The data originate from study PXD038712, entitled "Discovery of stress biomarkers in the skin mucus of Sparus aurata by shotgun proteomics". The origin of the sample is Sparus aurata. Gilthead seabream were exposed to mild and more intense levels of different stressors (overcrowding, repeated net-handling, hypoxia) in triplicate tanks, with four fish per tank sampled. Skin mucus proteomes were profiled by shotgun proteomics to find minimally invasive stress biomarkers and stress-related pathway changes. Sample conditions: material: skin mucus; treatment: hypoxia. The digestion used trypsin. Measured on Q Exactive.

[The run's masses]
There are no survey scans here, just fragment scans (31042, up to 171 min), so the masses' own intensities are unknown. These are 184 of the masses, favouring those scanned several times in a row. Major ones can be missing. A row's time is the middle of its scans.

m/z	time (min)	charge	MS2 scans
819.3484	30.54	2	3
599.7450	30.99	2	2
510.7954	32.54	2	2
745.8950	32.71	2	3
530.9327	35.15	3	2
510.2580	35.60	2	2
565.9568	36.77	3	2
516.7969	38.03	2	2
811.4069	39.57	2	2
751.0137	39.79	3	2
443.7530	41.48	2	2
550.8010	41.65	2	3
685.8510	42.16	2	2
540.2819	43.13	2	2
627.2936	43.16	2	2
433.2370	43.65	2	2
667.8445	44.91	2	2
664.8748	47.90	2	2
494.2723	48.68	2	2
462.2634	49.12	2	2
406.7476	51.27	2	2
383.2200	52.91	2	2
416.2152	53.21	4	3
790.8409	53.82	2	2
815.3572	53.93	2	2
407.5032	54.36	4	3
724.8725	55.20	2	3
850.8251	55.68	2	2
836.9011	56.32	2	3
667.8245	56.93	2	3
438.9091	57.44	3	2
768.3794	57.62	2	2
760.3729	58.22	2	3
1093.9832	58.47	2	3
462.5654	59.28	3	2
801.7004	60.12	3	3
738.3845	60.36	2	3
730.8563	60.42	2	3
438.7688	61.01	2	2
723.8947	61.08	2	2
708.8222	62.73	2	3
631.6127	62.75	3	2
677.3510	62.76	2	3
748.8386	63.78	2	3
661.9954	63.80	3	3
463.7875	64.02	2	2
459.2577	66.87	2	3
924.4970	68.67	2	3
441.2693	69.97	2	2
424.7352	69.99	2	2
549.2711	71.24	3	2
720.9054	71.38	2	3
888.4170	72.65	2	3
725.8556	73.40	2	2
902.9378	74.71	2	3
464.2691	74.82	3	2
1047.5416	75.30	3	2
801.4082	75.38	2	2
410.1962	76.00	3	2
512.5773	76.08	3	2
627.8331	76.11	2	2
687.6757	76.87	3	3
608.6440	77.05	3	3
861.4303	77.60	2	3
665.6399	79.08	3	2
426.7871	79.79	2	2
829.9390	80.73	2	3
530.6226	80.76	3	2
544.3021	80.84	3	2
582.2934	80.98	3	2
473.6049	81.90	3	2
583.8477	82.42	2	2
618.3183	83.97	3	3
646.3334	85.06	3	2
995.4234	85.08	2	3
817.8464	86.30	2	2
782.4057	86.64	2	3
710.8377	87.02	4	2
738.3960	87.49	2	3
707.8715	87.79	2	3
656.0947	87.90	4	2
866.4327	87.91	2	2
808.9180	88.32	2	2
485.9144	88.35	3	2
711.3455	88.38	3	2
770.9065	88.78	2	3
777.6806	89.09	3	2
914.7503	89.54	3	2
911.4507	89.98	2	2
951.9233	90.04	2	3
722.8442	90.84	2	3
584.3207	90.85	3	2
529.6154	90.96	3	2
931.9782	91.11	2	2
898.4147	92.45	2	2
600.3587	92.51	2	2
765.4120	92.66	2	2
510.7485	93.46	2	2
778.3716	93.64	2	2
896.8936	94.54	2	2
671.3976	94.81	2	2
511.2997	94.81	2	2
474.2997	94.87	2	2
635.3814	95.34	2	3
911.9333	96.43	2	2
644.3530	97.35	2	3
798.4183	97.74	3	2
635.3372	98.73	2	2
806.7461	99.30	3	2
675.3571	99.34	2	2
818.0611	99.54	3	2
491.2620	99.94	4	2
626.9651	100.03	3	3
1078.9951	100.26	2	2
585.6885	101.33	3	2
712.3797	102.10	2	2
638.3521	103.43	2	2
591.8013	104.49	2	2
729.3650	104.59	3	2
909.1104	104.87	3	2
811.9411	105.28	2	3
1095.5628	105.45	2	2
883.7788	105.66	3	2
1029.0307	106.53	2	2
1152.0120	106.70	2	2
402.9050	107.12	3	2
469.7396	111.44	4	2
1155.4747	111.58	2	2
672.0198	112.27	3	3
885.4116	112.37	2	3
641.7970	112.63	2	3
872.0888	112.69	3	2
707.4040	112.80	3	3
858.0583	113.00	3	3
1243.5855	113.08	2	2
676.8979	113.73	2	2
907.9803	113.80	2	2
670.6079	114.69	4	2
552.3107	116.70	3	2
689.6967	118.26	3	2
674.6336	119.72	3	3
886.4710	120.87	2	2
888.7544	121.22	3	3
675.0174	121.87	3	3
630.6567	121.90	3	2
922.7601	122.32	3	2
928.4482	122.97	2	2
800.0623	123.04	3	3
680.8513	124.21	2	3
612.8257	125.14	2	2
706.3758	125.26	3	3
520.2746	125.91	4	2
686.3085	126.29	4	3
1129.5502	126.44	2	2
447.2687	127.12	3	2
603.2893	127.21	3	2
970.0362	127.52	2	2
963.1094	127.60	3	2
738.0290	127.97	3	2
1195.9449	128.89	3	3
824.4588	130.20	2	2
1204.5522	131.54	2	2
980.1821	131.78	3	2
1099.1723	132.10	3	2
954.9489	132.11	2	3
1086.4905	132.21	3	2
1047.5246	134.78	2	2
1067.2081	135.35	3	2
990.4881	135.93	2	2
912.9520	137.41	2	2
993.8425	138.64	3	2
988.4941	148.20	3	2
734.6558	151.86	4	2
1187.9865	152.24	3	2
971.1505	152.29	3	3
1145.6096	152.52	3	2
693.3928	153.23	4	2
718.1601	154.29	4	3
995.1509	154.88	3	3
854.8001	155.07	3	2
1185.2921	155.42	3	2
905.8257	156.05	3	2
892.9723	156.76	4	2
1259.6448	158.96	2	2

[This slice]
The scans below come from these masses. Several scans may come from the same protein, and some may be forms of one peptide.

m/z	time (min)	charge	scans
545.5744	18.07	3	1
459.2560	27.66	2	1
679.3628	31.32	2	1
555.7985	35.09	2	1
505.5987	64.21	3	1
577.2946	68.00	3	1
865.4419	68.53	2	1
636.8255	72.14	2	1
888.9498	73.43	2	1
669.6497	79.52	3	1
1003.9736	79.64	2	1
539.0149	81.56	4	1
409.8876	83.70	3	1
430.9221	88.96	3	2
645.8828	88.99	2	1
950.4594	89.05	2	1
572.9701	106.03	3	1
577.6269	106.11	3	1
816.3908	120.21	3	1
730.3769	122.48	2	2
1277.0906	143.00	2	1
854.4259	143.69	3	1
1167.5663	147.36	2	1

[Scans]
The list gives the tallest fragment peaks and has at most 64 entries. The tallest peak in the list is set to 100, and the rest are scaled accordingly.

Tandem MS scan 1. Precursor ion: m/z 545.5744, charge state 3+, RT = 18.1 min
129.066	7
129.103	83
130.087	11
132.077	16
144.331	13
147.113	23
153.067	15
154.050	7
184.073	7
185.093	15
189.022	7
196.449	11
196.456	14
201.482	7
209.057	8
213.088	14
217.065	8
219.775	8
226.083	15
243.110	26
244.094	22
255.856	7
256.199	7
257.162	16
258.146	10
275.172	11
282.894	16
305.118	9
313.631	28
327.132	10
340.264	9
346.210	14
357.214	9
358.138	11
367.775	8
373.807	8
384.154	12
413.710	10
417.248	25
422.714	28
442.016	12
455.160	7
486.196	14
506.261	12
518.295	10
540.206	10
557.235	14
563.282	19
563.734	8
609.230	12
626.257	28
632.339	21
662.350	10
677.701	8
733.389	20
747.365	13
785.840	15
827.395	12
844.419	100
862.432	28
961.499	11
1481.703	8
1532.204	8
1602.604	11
Peak annotations:
147.11: y1 +K
275.17: y2 +Q
346.21: y3 +A
417.25: y4 +A
518.30: y5 +T
632.34: y6 +N
747.37: y7 +D
844.42: y8 +P
422.71: y8 2+
243.11: b2 +NQ
358.14: b3 +D
486.20: b4 +Q
557.24: b5 +A
129.10: y1-H2O
130.09: y1-NH3
257.16: y2-H2O
258.15: y2-NH3
827.40: y8-NH3
413.71: y8-H2O 2+
226.08: b2-NH3
540.21: b5-NH3
626.26: b6-H2O
185.09: int PD-CO
213.09: int PD
244.09: int QD
327.13: int PDN
Putative peptide: NQDQASM[Oxidation]PDNTAAQK
Certainty: secure, 99%
Protein: Myosin-10-like (myh14, A0A671X426)

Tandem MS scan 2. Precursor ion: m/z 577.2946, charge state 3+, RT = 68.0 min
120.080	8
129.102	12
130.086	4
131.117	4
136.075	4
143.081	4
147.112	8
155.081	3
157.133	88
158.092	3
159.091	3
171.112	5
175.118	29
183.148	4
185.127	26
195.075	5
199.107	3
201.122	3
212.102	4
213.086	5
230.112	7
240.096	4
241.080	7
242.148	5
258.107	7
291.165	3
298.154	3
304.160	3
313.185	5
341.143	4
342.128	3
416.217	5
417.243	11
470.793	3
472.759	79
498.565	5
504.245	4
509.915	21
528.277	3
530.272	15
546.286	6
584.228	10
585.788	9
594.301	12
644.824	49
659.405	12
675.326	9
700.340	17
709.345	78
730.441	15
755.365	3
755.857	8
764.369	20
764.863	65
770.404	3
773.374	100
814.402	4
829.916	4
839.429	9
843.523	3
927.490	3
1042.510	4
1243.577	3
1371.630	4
Peak annotations:
175.12: y1 +R
304.16: y2 +E
417.24: y3 +L
546.29: y4 +E
675.33: y5 +E
416.22: y6 2+ +R
472.76: y7 2+ +L
530.27: y8 2+ +D
594.30: y9 2+ +Q
644.82: y10 2+ +T
709.35: y11 2+ +E
773.37: y12 2+ +Q
829.92: y13 2+ +L
185.13: b2 +AL
313.19: b3 +Q
528.28: b9 2+
158.09: y1-NH3
814.40: y6-NH3
927.49: y7-NH3
1042.51: y8-NH3
585.79: y9-NH3 2+
700.34: y11-H2O 2+
764.37: y12-H2O 2+
764.86: y12-NH3 2+
157.13: a2
212.10: int TQ-H2O
230.11: int TQ
240.10: int QE-H2O
242.15: int LQ
258.11: int QE
Putative peptide: ALQETQDLREELER
Certainty: secure, 99%
Protein: Myosin-10-like (myh14, A0A671X426)

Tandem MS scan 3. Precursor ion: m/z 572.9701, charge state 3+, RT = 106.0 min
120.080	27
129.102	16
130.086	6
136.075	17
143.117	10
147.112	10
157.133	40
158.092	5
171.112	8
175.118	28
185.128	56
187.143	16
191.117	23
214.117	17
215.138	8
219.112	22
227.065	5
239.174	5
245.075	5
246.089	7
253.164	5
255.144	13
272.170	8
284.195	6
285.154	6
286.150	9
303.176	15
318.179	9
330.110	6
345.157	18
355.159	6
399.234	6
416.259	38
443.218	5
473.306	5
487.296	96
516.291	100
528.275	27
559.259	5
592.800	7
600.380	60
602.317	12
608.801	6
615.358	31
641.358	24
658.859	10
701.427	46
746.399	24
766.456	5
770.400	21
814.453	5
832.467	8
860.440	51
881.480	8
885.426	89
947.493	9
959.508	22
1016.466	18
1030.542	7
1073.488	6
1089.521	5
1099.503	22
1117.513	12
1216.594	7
Peak annotations:
175.12: y1 +R
303.18: y2 +Q
416.26: y3 +L
487.30: y4 +A
600.38: y5 +L
701.43: y6 +T
832.47: y7 +M
947.49: y8 +D
399.23: b3 +LRE
528.28: b4 +E
641.36: b5 +I
770.40: b6 +E
885.43: b7 +D
443.22: b7 2+
1016.47: b8 +M
1117.51: b9 +T
559.26: b9 2+
158.09: y1-NH3
286.15: y2-NH3
814.45: y7-H2O
253.16: b2-NH3
191.12: b3-H2O 2+
1099.50: b9-H2O
1089.52: a9
157.13: int LA-CO
185.13: int LA
187.14: int TL-CO
215.14: int TL
227.07: int ED-H2O
245.08: int ED
Putative peptide: LREEIEDMTLALQR
Certainty: secure, 99%
Protein: Myosin-10-like (myh14, A0A671X426)

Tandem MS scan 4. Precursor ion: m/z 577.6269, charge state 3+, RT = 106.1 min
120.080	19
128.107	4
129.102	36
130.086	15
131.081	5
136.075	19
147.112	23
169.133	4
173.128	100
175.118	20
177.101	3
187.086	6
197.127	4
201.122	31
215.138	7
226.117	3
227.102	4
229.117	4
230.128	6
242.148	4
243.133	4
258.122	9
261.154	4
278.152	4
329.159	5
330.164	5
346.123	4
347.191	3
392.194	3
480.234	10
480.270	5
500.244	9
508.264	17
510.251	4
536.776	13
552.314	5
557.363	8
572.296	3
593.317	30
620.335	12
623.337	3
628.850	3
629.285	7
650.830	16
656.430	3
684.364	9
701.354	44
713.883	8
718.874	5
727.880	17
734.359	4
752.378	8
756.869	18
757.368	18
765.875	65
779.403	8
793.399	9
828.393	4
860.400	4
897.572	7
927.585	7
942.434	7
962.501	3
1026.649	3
Peak annotations:
175.12: y1 +R
480.23: y8 2+
536.78: y9 2+ +L
593.32: y10 2+ +L
650.83: y11 2+ +D
701.35: y12 2+ +T
765.88: y13 2+ +E
201.12: b2 +SL
330.16: b3 +E
828.39: y7-NH3
942.43: y8-NH3
756.87: y13-H2O 2+
173.13: a2
215.14: int LE-CO
229.12: int DL
243.13: int LE
346.12: int ETD
757.37: y13-H2O 2+ M+1
Putative peptide: SLETDLLNAAEQRDR
Certainty: secure, 99%
Protein: Myosin-10-like (myh14, A0A671X426)

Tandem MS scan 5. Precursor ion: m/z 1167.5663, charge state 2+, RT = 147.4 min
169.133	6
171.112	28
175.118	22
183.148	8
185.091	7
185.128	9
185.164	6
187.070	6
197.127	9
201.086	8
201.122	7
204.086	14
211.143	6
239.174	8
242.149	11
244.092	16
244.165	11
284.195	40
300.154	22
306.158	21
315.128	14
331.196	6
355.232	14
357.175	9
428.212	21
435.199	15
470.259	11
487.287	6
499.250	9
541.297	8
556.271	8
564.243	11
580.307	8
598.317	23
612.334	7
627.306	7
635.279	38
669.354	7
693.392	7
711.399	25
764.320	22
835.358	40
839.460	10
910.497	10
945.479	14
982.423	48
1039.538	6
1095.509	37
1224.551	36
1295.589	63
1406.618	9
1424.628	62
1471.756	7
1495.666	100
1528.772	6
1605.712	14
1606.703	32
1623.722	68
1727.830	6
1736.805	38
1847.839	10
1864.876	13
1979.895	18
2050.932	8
Peak annotations:
175.12: y1 +R
306.16: y2 +M
435.20: y3 +E
564.24: y4 +E
635.28: y5 +A
764.32: y6 +E
835.36: y7 +A
982.42: y8 +F
1095.51: y9 +L
1224.55: y10 +E
1295.59: y11 +A
1424.63: y12 +E
1495.67: y13 +A
1623.72: y14 +Q
1736.81: y15 +L
1864.88: y16 +Q
1979.90: y17 +D
2050.93: y18 +A
171.11: b2 +AV
284.20: b3 +L
355.23: b4 +A
470.26: b5 +D
598.32: b6 +Q
711.40: b7 +L
839.46: b8 +Q
910.50: b9 +A
1039.54: b10 +E
1406.62: y12-H2O
1605.71: y14-H2O
1606.70: y14-NH3
1847.84: y16-NH3
580.31: b6-H2O
693.39: b7-H2O
185.13: int LA
187.07: int AD
201.09: int AE
242.15: int QL
244.09: int DQ
300.15: int LAD
315.13: int ADQ
357.18: int DQL
428.21: int LADQ
Putative peptide: AVLADQLQAEAELFAEAEEMR
Certainty: secure, 99%
Protein: Myosin-10-like (myh14, A0A671X426)

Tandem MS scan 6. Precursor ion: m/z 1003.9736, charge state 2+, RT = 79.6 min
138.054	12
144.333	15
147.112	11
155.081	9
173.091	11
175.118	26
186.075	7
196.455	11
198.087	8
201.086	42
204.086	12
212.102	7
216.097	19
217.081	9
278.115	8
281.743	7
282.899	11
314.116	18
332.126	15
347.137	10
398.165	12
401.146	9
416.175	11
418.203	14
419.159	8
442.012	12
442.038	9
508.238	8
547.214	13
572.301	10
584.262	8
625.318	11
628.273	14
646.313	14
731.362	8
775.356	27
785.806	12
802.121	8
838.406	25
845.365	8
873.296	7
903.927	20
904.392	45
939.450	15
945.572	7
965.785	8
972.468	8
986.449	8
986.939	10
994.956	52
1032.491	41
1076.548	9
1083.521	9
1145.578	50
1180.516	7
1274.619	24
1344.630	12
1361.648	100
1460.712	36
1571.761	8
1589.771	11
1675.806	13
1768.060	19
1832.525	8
Peak annotations:
175.12: y1 +R
418.20: y3 +NE
646.31: y5 +VE
775.36: y6 +E
904.39: y7 +E
1032.49: y8 +K
1145.58: y9 +L
1274.62: y10 +E
1675.81: y14
838.41: y14 2+
903.93: y15 2+ +M
939.45: y16 2+ +A
201.09: b2 +EA
332.13: b3 +M
419.16: b4 +S
547.21: b5 +Q
508.24: y8-NH3 2+
1344.63: y11-NH3
1571.76: y13-NH3
314.12: b3-H2O
401.15: b4-H2O
628.27: b6-H2O
173.09: a2
994.96: precursor-H2O 2+
198.09: int SQ-H2O
216.10: int SQ
217.08: int SE
347.14: int MSQ
Putative peptide: EAMSQVSELKEEVENER
Certainty: secure, 99%
Protein: Myosin-10-like (myh14, A0A671X426)

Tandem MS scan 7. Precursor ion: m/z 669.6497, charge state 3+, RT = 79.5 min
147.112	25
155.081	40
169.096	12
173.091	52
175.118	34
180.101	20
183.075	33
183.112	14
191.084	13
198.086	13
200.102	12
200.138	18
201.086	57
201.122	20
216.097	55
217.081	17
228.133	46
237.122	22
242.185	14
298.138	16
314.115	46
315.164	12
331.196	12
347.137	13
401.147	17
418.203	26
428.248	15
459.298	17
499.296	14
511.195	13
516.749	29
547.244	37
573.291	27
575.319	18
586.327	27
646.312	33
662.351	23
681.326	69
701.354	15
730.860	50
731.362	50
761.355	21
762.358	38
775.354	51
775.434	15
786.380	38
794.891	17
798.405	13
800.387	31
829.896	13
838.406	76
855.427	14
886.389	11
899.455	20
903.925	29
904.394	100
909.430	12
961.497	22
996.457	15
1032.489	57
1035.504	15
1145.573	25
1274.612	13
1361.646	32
Same neutral mass as scan 6, at another charge and at about the same time. The peaks in common include scan 6's y5, y6, y7, y8, y9, y10, y14 2+ and y15 2+.
Peak annotations:
175.12: y1 +R
418.20: y3 +NE
547.24: y4 +E
646.31: y5 +V
775.35: y6 +E
904.39: y7 +E
1032.49: y8 +K
516.75: y8 2+
1145.57: y9 +L
573.29: y9 2+
1274.61: y10 +E
1361.65: y11 +S
681.33: y11 2+
794.89: y13 2+ +QV
838.41: y14 2+ +S
903.93: y15 2+ +M
201.09: b2 +EA
886.39: y7-H2O
786.38: y13-NH3 2+
829.90: y14-NH3 2+
183.08: b2-H2O
314.12: b3-H2O
401.15: b4-H2O
173.09: a2
198.09: int SQ-H2O
200.14: int QV-CO
216.10: int SQ
217.08: int SE
228.13: int QV
242.19: int LK
315.16: int SQV
347.14: int MSQ
Putative peptide: EAMSQVSELKEEVENER
Certainty: secure, 99%
Protein: Myosin-10-like (myh14, A0A671X426)

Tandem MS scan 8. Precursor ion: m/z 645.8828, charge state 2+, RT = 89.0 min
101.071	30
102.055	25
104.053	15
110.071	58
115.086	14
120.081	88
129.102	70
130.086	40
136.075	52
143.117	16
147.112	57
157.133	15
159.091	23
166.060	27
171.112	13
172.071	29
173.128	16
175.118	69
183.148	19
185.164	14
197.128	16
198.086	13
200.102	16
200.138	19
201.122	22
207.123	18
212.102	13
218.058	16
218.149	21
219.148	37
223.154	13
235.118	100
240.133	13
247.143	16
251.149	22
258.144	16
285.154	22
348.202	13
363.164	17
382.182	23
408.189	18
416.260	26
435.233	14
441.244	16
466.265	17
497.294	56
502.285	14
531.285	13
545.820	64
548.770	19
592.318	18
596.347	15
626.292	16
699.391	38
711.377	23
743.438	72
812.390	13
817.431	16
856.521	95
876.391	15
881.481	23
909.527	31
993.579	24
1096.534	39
Peak annotations:
175.12: y1 +R
416.26: y3 +QL
531.29: y4 +D
743.44: y6 +VL
856.52: y7 +L
993.58: y8 +H
497.29: y8 2+
545.82: y9 2+ +P
201.12: b2 +LS
435.23: b4 +PH
502.29: b9 2+
173.13: a2
348.20: int PHL
101.07: immonium Q
110.07: immonium H
Putative peptide: LSPHLVLDQLR
Certainty: secure, 99%
Protein: Myosin-10-like (myh14, A0A671X426)

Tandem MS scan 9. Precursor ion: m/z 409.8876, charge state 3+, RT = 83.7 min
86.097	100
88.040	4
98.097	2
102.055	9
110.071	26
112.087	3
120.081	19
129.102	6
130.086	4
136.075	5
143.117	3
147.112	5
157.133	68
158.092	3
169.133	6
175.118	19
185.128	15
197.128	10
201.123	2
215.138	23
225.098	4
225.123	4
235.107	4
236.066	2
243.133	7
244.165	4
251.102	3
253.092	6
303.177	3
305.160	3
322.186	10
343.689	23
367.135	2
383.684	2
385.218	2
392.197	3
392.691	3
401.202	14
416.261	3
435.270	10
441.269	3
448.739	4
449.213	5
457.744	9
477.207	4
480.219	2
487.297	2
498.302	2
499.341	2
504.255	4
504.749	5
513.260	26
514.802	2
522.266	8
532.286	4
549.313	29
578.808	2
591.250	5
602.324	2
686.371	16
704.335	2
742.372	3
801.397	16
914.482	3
Peak annotations:
175.12: y1 +R
322.19: y2 +F
435.27: y3 +L
549.31: y4 +N
686.37: y5 +H
343.69: y5 2+
801.40: y6 +D
401.20: y6 2+
914.48: y7 +L
457.74: y7 2+
522.27: y8 2+ +E
578.81: y9 2+ +L
185.13: b2 +AL
158.09: y1-NH3
305.16: y2-NH3
532.29: y4-NH3
392.20: y6-H2O 2+
392.69: y6-NH3 2+
448.74: y7-H2O 2+
513.26: y8-H2O 2+
157.13: a2
215.14: int LE-CO
225.10: int DH-CO
225.12: int LE-H2O
243.13: int LE
253.09: int DH
367.14: int DHN
480.22: int LDHN
86.10: immonium L/I
88.04: immonium D
102.06: immonium E
110.07: immonium H
112.09: immonium R-NH3
120.08: immonium F
Putative peptide: ALELDHNLFR
Certainty: secure, 99%
Protein: Myosin-10-like (myh14, A0A671X426)

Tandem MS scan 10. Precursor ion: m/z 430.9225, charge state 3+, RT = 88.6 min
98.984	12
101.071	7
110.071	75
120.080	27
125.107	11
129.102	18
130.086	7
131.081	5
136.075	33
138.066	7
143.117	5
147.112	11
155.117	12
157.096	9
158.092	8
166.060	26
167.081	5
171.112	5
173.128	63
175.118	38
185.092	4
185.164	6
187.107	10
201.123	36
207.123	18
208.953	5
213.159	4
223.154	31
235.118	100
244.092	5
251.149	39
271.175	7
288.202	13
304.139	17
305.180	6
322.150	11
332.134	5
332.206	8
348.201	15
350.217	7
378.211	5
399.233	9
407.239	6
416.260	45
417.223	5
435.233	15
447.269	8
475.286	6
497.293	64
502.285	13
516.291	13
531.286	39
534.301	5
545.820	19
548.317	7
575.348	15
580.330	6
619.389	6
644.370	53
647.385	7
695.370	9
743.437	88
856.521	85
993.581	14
The same neutral mass as scan 8, at another charge and at about the same time. Recurring here: that scan's y1, y3, y4, y6, y7, y8, y8 2+ and y9 2+.
Peak annotations:
175.12: y1 +R
288.20: y2 +L
416.26: y3 +Q
531.29: y4 +D
644.37: y5 +L
743.44: y6 +V
856.52: y7 +L
993.58: y8 +H
497.29: y8 2+
545.82: y9 2+ +P
201.12: b2 +LS
435.23: b4 +PH
548.32: b5 +L
647.39: b6 +V
502.29: b9 2+ +LDQ
158.09: y1-NH3
271.18: y2-NH3
399.23: y3-NH3
580.33: y10-H2O 2+
417.22: b4-H2O
173.13: a2
407.24: a4
619.39: a6
157.10: int SP-CO
167.08: int SP-H2O
185.09: int SP
185.16: int LV-CO
207.12: int PH-CO
213.16: int LV
223.15: int HL-CO
235.12: int PH
244.09: int DQ
251.15: int HL
304.14: int SPH-H2O
322.15: int SPH
348.20: int PHL
350.22: int HLV
447.27: int PHLV
101.07: immonium Q
110.07: immonium H
Putative peptide: LSPHLVLDQLR
Certainty: secure, 99%
Protein: Myosin-10-like (myh14, A0A671X426)

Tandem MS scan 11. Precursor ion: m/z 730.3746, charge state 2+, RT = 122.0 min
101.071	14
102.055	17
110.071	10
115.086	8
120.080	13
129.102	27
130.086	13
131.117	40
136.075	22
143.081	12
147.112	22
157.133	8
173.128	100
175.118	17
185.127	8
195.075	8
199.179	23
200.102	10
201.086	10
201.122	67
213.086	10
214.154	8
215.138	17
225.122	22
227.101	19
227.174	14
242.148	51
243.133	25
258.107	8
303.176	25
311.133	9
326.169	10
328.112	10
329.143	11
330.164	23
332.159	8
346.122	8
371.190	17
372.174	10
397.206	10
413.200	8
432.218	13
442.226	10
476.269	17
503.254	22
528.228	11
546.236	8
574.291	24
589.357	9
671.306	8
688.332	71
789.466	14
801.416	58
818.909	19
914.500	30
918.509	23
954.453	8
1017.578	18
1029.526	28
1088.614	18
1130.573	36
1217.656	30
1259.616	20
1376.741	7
Against scan 4, this peptide measures about 271.12 Da lighter. Recurring here: that scan's b2, b3 and y1.
Peak annotations:
175.12: y1 +R
303.18: y2 +Q
432.22: y3 +E
503.25: y4 +A
574.29: y5 +A
688.33: y6 +N
801.42: y7 +L
914.50: y8 +L
1029.53: y9 +D
1130.57: y10 +T
1259.62: y11 +E
201.12: b2 +SL
330.16: b3 +E
546.24: b5 +TD
671.31: y6-NH3
413.20: b4-H2O
528.23: b5-H2O
173.13: a2
115.09: int AA-CO
143.08: int AA
199.18: int LL-CO
201.09: int AE
215.14: int LE-CO
225.12: int LE-H2O
227.17: int LL
243.13: int LE
258.11: int EQ
311.13: int AEQ-H2O
328.11: int ETD-H2O
329.14: int AEQ
346.12: int ETD
101.07: immonium Q
102.06: immonium E
Putative peptide: SLETDLLNAAEQR
Certainty: secure, 99%
Protein: Myosin-10-like (myh14, A0A671X426)
Looks chimeric with: LQEAVESLLSLEK [z=2] - y1 147.11, b2 242.15, b3 371.19, b4 442.23, y4 476.27, y7 789.47, y8 918.51, y9 1017.58, y10 1088.61, y11 1217.66

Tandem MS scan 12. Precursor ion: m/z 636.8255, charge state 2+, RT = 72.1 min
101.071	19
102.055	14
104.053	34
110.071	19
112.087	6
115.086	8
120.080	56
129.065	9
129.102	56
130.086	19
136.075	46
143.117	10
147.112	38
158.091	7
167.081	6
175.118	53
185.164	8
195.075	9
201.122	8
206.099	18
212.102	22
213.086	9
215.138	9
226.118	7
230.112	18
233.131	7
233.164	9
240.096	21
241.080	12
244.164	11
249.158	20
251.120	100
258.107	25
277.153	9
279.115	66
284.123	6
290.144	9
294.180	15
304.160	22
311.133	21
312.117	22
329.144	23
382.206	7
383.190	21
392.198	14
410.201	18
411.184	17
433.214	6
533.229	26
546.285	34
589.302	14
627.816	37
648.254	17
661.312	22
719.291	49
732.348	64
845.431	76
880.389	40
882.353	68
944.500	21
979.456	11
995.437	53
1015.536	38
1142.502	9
Peak annotations:
175.12: y1 +R
304.16: y2 +E
546.29: y4 +LE
661.31: y5 +D
732.35: y6 +A
845.43: y7 +I
944.50: y8 +V
1015.54: y9 +A
258.11: b2 +QE
329.14: b3 +A
158.09: y1-NH3
240.10: b2-H2O
241.08: b2-NH3
311.13: b3-H2O
312.12: b3-NH3
410.20: b4-H2O
411.18: b4-NH3
101.07: a1
230.11: a2
627.82: precursor-H2O 2+
102.06: immonium E
112.09: immonium R-NH3
Putative peptide: QEAVIADLEER
Certainty: secure, 99%
Protein: Myosin-10-like (myh14, A0A671X426)
Looks chimeric with: MFLYADNEDR [z=2] - b2 279.12, y2 290.14, b3 392.20, y4 533.23, y5 648.25, y6 719.29, y7 882.35, y8 995.44, y9 1142.50

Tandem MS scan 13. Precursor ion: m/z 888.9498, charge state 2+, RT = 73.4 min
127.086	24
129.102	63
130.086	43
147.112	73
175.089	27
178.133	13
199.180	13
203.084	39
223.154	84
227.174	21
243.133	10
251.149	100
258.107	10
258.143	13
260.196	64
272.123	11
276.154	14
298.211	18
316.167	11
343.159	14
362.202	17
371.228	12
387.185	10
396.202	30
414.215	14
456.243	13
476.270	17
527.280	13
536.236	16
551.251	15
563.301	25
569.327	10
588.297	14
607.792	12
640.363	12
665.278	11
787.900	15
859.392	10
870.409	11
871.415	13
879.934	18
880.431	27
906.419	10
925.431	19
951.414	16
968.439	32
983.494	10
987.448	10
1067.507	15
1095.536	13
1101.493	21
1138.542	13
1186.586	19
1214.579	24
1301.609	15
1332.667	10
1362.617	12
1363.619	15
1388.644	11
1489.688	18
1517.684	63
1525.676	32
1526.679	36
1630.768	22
Peak annotations:
147.11: y1 +K
260.20: y2 +L
476.27: y4 +SE
563.30: y5 +S
1332.67: y11
787.90: y13 2+ +LE
203.08: b2 +AM
316.17: b3 +L
859.39: b7
987.45: b8 +Q
1101.49: b9 +N
551.25: b9 2+
1214.58: b10 +L
607.79: b10 2+
1301.61: b11 +S
1388.64: b12 +S
1517.68: b13 +E
1630.77: b14 +L
129.10: y1-H2O
130.09: y1-NH3
371.23: y3-H2O
175.09: a2
1186.59: a10
1489.69: a13
879.93: precursor-H2O 2+
880.43: precursor-NH3 2+
243.13: int LE
Putative peptide: AMLEEERQNLSSELK
Certainty: probable, 90%
Protein: Myosin-10-like (myh14, A0A671X426)
Looks chimeric with: HLYAEQQLQEMEEK [z=2] - b2 251.15, y2 276.15, y4 536.24, y5 665.28, b7 870.41, y7 906.42, b8 983.49, y11 1362.62, y12 1525.68

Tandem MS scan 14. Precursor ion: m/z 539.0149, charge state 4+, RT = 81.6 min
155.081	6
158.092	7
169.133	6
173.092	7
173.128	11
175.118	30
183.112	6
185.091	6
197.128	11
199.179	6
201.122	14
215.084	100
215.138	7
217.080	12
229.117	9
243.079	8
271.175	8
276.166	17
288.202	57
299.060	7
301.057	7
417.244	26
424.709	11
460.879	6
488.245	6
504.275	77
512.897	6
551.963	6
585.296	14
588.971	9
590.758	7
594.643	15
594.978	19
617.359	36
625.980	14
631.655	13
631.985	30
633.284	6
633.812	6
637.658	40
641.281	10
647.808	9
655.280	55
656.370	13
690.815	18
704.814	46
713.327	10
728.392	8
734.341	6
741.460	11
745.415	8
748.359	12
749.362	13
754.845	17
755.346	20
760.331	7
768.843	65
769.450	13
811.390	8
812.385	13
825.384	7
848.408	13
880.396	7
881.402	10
Peak annotations:
175.12: y1 +R
288.20: y2 +L
417.24: y3 +E
504.28: y4 +S
617.36: y5 +L
745.42: y6 +Q
594.64: y14 3+
637.66: y15 3+ +E
243.08: b2 +C[Pyro-carbamidomethyl]V
590.76: b9 2+
655.28: b10 2+ +E
704.81: b11 2+ +V
768.84: b12 2+ +Q
512.90: b12 3+
825.38: b13 2+ +L
158.09: y1-NH3
271.18: y2-NH3
728.39: y6-NH3
760.33: b12-NH3 2+
215.08: a2
173.13: int LS-CO
183.11: int LS-H2O
201.12: int LS
217.08: int SE
229.12: int VE
594.98: y14 3+ M+1
Putative peptide: C[Pyro-carbamidomethyl]VEEETRRHEVQLSELR
Certainty: favoured, 70%
Protein: Myosin-10-like (myh14, A0A671X426), if the peptide is right

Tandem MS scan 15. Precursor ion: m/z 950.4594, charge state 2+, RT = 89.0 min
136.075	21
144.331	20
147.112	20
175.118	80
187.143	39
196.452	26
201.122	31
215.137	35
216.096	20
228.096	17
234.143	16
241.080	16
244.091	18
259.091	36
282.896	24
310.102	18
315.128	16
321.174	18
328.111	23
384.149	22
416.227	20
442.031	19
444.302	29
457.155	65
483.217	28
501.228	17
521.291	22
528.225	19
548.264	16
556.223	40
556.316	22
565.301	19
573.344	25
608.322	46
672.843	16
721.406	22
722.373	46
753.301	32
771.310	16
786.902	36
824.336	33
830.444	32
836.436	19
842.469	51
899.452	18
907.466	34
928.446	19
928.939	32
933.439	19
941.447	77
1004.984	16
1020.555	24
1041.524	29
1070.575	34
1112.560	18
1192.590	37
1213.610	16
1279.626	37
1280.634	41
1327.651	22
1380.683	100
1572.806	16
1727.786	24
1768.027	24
Peak annotations:
175.12: y1 +R
444.30: y3 +IR
573.34: y4 +E
830.44: y7 +AGE
565.30: y10 2+ +AVE
672.84: y12 2+ +NT
722.37: y13 2+ +V
1572.81: y14 +E
786.90: y14 2+
328.11: b3 +[Gln->pyro-Glu]-QSE
457.16: b4 +E
556.22: b5 +V
771.31: b7 +NT
556.32: y4-NH3
1041.52: y9-NH3
1112.56: y10-NH3
1213.61: y11-NH3
1327.65: y12-NH3
310.10: b3-H2O
753.30: b7-H2O
824.34: b8-H2O
528.23: a5
941.45: precursor-H2O 2+
Putative peptide: [Gln->pyro-Glu]-QSEEVNTAVEAGEEIRR
Certainty: secure, 99%
Protein: Myosin-10-like (myh14, A0A671X426)

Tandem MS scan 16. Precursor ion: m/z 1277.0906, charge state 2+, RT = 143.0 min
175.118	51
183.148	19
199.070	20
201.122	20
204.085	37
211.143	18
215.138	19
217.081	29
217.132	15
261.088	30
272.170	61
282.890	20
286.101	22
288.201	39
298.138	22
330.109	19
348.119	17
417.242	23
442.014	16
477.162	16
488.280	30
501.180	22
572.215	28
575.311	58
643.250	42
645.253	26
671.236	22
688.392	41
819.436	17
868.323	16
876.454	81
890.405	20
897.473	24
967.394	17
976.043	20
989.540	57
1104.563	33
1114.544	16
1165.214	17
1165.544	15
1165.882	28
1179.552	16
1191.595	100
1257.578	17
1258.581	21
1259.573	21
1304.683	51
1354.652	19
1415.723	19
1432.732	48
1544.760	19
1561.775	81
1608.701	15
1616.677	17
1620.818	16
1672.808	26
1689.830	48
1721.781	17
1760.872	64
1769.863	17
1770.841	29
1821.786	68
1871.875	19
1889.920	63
Peak annotations:
175.12: y1 +R
288.20: y2 +L
417.24: y3 +E
488.28: y4 +A
575.31: y5 +S
688.39: y6 +L
819.44: y7 +M
876.45: y8 +G
989.54: y9 +L
1104.56: y10 +D
1191.60: y11 +S
1304.68: y12 +L
1432.73: y13 +Q
1561.78: y14 +E
1689.83: y15 +Q
1760.87: y16 +A
1889.92: y17 +E
261.09: b2 +ME
348.12: b3 +S
477.16: b4 +E
1415.72: y13-NH3
1544.76: y14-NH3
1672.81: y15-NH3
330.11: b3-H2O
645.25: b6-H2O
199.07: int ES-H2O
201.12: int LS
217.08: int ES
Putative peptide: MESESVEAQEQLSDLGMLSAELR via the M+1 peak
Certainty: secure, 99%
Protein: Myosin-10-like (myh14, A0A671X426)

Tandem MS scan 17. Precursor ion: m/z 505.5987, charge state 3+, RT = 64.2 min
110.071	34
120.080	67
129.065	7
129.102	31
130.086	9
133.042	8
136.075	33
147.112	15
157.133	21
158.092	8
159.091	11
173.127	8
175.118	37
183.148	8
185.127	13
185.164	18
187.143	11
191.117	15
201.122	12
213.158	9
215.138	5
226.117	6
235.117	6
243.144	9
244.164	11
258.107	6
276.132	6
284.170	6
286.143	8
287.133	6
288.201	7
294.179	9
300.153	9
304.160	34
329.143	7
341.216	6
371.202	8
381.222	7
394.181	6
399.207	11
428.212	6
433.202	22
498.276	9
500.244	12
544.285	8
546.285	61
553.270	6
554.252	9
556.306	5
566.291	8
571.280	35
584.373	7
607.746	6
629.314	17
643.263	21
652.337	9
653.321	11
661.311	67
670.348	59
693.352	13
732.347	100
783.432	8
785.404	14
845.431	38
Relative to scan 12, this peptide measures about 242.14 Da heavier. Shared peaks include that scan's y1, y2, y4, y5, y6 and y7. Shifted by that mass: that scan's b2 to 500.24 (b4 here), b3 to 571.28 (b5 here).
Peak annotations:
175.12: y1 +R
304.16: y2 +E
433.20: y3 +E
546.29: y4 +L
661.31: y5 +D
732.35: y6 +A
845.43: y7 +I
243.14: b2 +NK
371.20: b3 +Q
500.24: b4 +E
571.28: b5 +A
286.14: b5 2+
670.35: b6 +V
783.43: b7 +I
158.09: y1-NH3
287.13: y2-NH3
226.12: b2-NH3
553.27: b5-H2O
554.25: b5-NH3
652.34: b6-H2O
653.32: b6-NH3
157.13: int IA-CO
185.13: int IA
185.16: int VI-CO
213.16: int VI
258.11: int QE
300.15: int EAV
329.14: int QEA
428.21: int QEAV
Putative peptide: NKQEAVIADLEER
Certainty: secure, 99%
Protein: Myosin-10-like (myh14, A0A671X426)

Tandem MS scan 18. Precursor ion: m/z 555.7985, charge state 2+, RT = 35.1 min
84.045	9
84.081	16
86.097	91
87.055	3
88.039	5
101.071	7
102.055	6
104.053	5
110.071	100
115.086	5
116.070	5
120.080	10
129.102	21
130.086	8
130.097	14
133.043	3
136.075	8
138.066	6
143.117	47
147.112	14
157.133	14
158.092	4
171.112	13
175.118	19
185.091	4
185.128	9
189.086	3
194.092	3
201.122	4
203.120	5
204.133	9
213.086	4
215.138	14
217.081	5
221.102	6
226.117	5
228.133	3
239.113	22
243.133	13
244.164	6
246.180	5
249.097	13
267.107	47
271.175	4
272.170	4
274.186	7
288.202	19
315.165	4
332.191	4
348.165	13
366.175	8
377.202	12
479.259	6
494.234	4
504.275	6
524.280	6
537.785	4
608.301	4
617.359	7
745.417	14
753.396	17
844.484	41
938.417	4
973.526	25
Peak annotations:
175.12: y1 +R
288.20: y2 +L
504.28: y4 +SE
617.36: y5 +L
745.42: y6 +Q
844.48: y7 +V
973.53: y8 +E
267.11: b2 +HE
366.18: b3 +V
494.23: b4 +Q
158.09: y1-NH3
271.18: y2-NH3
249.10: b2-H2O
348.17: b3-H2O
239.11: a2
189.09: int SE-CO
201.12: int LS
215.14: int EL-CO
217.08: int SE
228.13: int VQ
243.13: int EL
84.05: immonium E-H2O
86.10: immonium L/I
101.07: immonium Q
102.06: immonium E
110.07: immonium H
Putative peptide: HEVQLSELR
Certainty: secure, 99%
Protein: Myosin-10-like (myh14, A0A671X426)

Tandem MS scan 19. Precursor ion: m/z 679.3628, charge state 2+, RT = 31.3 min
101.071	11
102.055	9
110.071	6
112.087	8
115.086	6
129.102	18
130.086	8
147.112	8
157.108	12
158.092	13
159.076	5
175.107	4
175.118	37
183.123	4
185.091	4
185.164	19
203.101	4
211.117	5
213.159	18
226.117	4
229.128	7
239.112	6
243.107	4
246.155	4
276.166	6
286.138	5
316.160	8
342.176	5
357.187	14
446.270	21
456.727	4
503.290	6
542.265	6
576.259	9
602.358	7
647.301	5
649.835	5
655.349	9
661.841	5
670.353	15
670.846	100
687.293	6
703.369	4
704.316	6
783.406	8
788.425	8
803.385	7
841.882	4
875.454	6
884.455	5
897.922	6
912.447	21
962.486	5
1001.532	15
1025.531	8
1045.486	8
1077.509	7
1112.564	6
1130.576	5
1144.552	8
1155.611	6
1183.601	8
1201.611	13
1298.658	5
Peak annotations:
175.12: y1 +R
246.16: y2 +A
446.27: y4 +LS
703.37: y6 +QE
1001.53: y9 +GQL
1130.58: y10 +E
1201.61: y11 +A
357.19: b3 +RAE
542.27: b5 +GQ
655.35: b6 +L
783.41: b7 +Q
912.45: b8 +E
456.73: b8 2+
1025.53: b9 +L
1112.56: b10 +S
1183.60: b11 +A
157.11: y1-H2O
158.09: y1-NH3
229.13: y2-NH3
316.16: y3-NH3
211.12: b2-NH3
884.46: a8
1155.61: a11
670.35: precursor-H2O 2+
670.85: precursor-NH3 2+
159.08: int SA
101.07: immonium Q
102.06: immonium E
112.09: immonium R-NH3
Putative peptide: RAEGQLQELSAR
Certainty: secure, 99%
Protein: Myosin-10-like (myh14, A0A671X426)
Looks chimeric with: TTTASAGNQQDSSGEVQSLR [z=3] - b2 203.10, y4 503.29, y5 602.36, b8 704.32, y7 788.43, y8 875.45, y9 962.49, y10 1077.51

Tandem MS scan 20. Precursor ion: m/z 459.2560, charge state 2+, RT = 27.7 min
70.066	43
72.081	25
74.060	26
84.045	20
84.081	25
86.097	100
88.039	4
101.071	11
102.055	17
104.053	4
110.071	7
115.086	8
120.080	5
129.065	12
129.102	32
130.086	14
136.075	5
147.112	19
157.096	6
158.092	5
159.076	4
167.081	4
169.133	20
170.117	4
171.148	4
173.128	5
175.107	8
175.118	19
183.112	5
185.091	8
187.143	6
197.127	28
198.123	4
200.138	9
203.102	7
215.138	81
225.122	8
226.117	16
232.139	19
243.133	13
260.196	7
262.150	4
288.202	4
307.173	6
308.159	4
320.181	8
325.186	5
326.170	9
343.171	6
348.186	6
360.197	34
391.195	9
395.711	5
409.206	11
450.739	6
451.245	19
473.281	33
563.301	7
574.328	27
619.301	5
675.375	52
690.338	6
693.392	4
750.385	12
Peak annotations:
175.12: y1 +R
232.14: y2 +G
360.20: y3 +Q
473.28: y4 +L
574.33: y5 +T
675.38: y6 +T
243.13: b2 +EI
158.09: y1-NH3
343.17: y3-NH3
225.12: b2-H2O
326.17: b3-H2O
102.06: a1
215.14: a2
450.74: precursor-NH3 2+
175.11: int TT-CO
185.09: int TT-H2O
203.10: int TT
74.06: immonium T
84.05: immonium E-H2O
86.10: immonium L/I
101.07: immonium Q
Putative peptide: EITTLQGR
Certainty: secure, 99%
Protein: Myosin-10-like (myh14, A0A671X426)

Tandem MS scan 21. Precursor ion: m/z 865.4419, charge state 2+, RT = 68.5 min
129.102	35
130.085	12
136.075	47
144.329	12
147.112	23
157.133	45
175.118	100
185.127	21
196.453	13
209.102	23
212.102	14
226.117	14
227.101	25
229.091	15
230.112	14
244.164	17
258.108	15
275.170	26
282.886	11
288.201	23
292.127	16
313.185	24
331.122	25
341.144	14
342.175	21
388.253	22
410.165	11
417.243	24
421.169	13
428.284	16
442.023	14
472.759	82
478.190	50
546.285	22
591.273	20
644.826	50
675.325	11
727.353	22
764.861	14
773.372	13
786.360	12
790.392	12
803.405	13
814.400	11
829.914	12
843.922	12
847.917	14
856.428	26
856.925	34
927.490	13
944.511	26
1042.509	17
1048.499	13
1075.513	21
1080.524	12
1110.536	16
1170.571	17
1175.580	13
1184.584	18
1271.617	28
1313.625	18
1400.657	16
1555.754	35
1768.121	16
The same neutral mass as scan 2, in a different charge state. Shared peaks include that scan's y1, y3, y4, y5, y7 2+, y10 2+, y12 2+ and y13 2+.
Peak annotations:
175.12: y1 +R
417.24: y3 +LE
546.29: y4 +E
675.33: y5 +E
944.51: y7 +LR
472.76: y7 2+
644.83: y10 2+ +TQD
773.37: y12 2+ +QE
829.91: y13 2+ +L
185.13: b2 +AL
313.19: b3 +Q
786.36: b7
1184.58: b10 +LRE
1313.63: b11 +E
1555.75: b13 +LE
814.40: y6-NH3
927.49: y7-NH3
1042.51: y8-NH3
1170.57: y9-NH3
1271.62: y10-NH3
1400.66: y11-NH3
764.86: y12-NH3 2+
157.13: a2
856.43: precursor-H2O 2+
856.93: precursor-NH3 2+
212.10: int TQ-H2O
230.11: int TQ
258.11: int QE
Putative peptide: ALQETQDLREELER
Certainty: secure, 99%
Protein: Myosin-10-like (myh14, A0A671X426)

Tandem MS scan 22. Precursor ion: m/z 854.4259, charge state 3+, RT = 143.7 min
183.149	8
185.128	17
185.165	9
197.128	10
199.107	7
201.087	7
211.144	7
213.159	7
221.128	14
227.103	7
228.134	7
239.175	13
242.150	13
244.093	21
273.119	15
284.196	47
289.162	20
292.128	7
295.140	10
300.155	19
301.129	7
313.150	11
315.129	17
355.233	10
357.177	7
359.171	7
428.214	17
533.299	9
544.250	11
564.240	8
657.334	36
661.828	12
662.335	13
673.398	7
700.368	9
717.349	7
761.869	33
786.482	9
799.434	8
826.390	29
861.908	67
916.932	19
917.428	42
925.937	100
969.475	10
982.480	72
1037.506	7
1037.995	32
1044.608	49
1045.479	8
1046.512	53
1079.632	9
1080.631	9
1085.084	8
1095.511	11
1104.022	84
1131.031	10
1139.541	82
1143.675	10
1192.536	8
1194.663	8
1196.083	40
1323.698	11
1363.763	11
Against scan 5, the neutral mass is about 227.14 Da heavier. Recurring here: scan 5's b3 and b4. Moved by the same mass: that scan's y2 to 533.30 (y4 here), y3 to 662.34 (y5 here).
Peak annotations:
533.30: y4
662.34: y5 +E
661.83: y11 2+
761.87: y13 2+ +AE
826.39: y14 2+ +E
861.91: y15 2+ +A
925.94: y16 2+ +Q
982.48: y17 2+ +L
1046.51: y18 2+ +Q
1104.02: y19 2+ +D
1139.54: y20 2+ +A
1196.08: y21 2+ +L
284.20: b3 +AVL
355.23: b4 +A
1045.48: y9-NH3
1192.54: y10-NH3
717.35: y12-H2O 2+
916.93: y16-H2O 2+
917.43: y16-NH3 2+
1037.51: y18-H2O 2+
1038.00: y18-NH3 2+
1095.51: y19-NH3 2+
1131.03: y20-NH3 2+
185.13: int LA
185.17: int VL-CO
201.09: int AE
213.16: int VL
242.15: int QL
244.09: int DQ
300.16: int LAD
315.13: int ADQ
357.18: int DQL
428.21: int LADQ
Putative peptide: AVLADQLQAEAELFAEAEEMRAR
Certainty: secure, 99%
Protein: Myosin-10-like (myh14, A0A671X426)

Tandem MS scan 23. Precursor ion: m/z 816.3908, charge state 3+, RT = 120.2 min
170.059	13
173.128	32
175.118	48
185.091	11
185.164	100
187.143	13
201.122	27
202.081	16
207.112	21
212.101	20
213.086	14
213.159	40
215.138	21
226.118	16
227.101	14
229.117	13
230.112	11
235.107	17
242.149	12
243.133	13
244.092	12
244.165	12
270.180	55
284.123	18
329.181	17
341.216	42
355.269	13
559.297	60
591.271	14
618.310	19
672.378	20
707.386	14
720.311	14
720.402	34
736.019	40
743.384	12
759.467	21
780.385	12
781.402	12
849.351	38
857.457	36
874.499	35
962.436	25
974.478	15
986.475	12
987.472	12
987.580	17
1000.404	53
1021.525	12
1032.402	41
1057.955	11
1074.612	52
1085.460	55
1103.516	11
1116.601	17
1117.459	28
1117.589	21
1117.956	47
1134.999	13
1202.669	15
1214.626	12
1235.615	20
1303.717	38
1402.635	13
Peak annotations:
175.12: y1 +R
591.27: y5
720.31: y6 +E
849.35: y7 +E
962.44: y8 +L
743.38: b6
986.48: b8 +QD
987.47: b8 M+1
Putative peptide: KMQQNIQDLEEQLEEEESAR
Certainty: probable, 90%
Protein: Myosin-10-like (myh14, A0A671X426)

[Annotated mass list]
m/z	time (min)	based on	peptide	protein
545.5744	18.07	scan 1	NQDQASM[Oxidation]PDNTAAQK	myh14
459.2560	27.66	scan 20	EITTLQGR	myh14
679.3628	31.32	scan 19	RAEGQLQELSAR	myh14
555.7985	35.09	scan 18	HEVQLSELR	myh14
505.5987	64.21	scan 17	NKQEAVIADLEER	myh14
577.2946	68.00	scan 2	ALQETQDLREELER	myh14
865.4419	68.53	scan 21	ALQETQDLREELER	myh14
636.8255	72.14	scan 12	QEAVIADLEER	myh14
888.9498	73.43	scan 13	AMLEEERQNLSSELK	myh14
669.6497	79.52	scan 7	EAMSQVSELKEEVENER	myh14
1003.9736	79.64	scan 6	EAMSQVSELKEEVENER	myh14
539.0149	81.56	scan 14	C[Pyro-carbamidomethyl]VEEETRRHEVQLSELR (uncertain)	myh14, if the peptide is right
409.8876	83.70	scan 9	ALELDHNLFR	myh14
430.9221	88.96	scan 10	LSPHLVLDQLR	myh14
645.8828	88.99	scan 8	LSPHLVLDQLR	myh14
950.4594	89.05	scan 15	[Gln->pyro-Glu]-QSEEVNTAVEAGEEIRR	myh14
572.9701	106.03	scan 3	LREEIEDMTLALQR	myh14
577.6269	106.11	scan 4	SLETDLLNAAEQRDR	myh14
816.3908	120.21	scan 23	KMQQNIQDLEEQLEEEESAR	myh14
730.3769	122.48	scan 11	SLETDLLNAAEQR	myh14
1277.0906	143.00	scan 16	MESESVEAQEQLSDLGMLSAELR via the M+1 peak	myh14
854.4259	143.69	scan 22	AVLADQLQAEAELFAEAEEMRAR	myh14
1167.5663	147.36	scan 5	AVLADQLQAEAELFAEAEEMR	myh14

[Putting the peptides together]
- Scans 1, 2, 3, 4, 5, 6, 7, 8, 9, 10, 11, 12, 13, 15, 16, 17, 18, 19, 20, 21, 22 and 23: 19 peptides of Myosin-10-like (myh14, A0A671X426). These scans cover residues 383-397, 734-744, 797-806, 934-956, 991-1010, 1026-1040, 1074-1086, 1104-1126, 1135-1142, 1159-1175, 1234-1242, 1271-1285, 1300-1311, 1423-1439, 1469-1482 and 1535-1548 of its 2039 residues. Scan 14 may belong here too.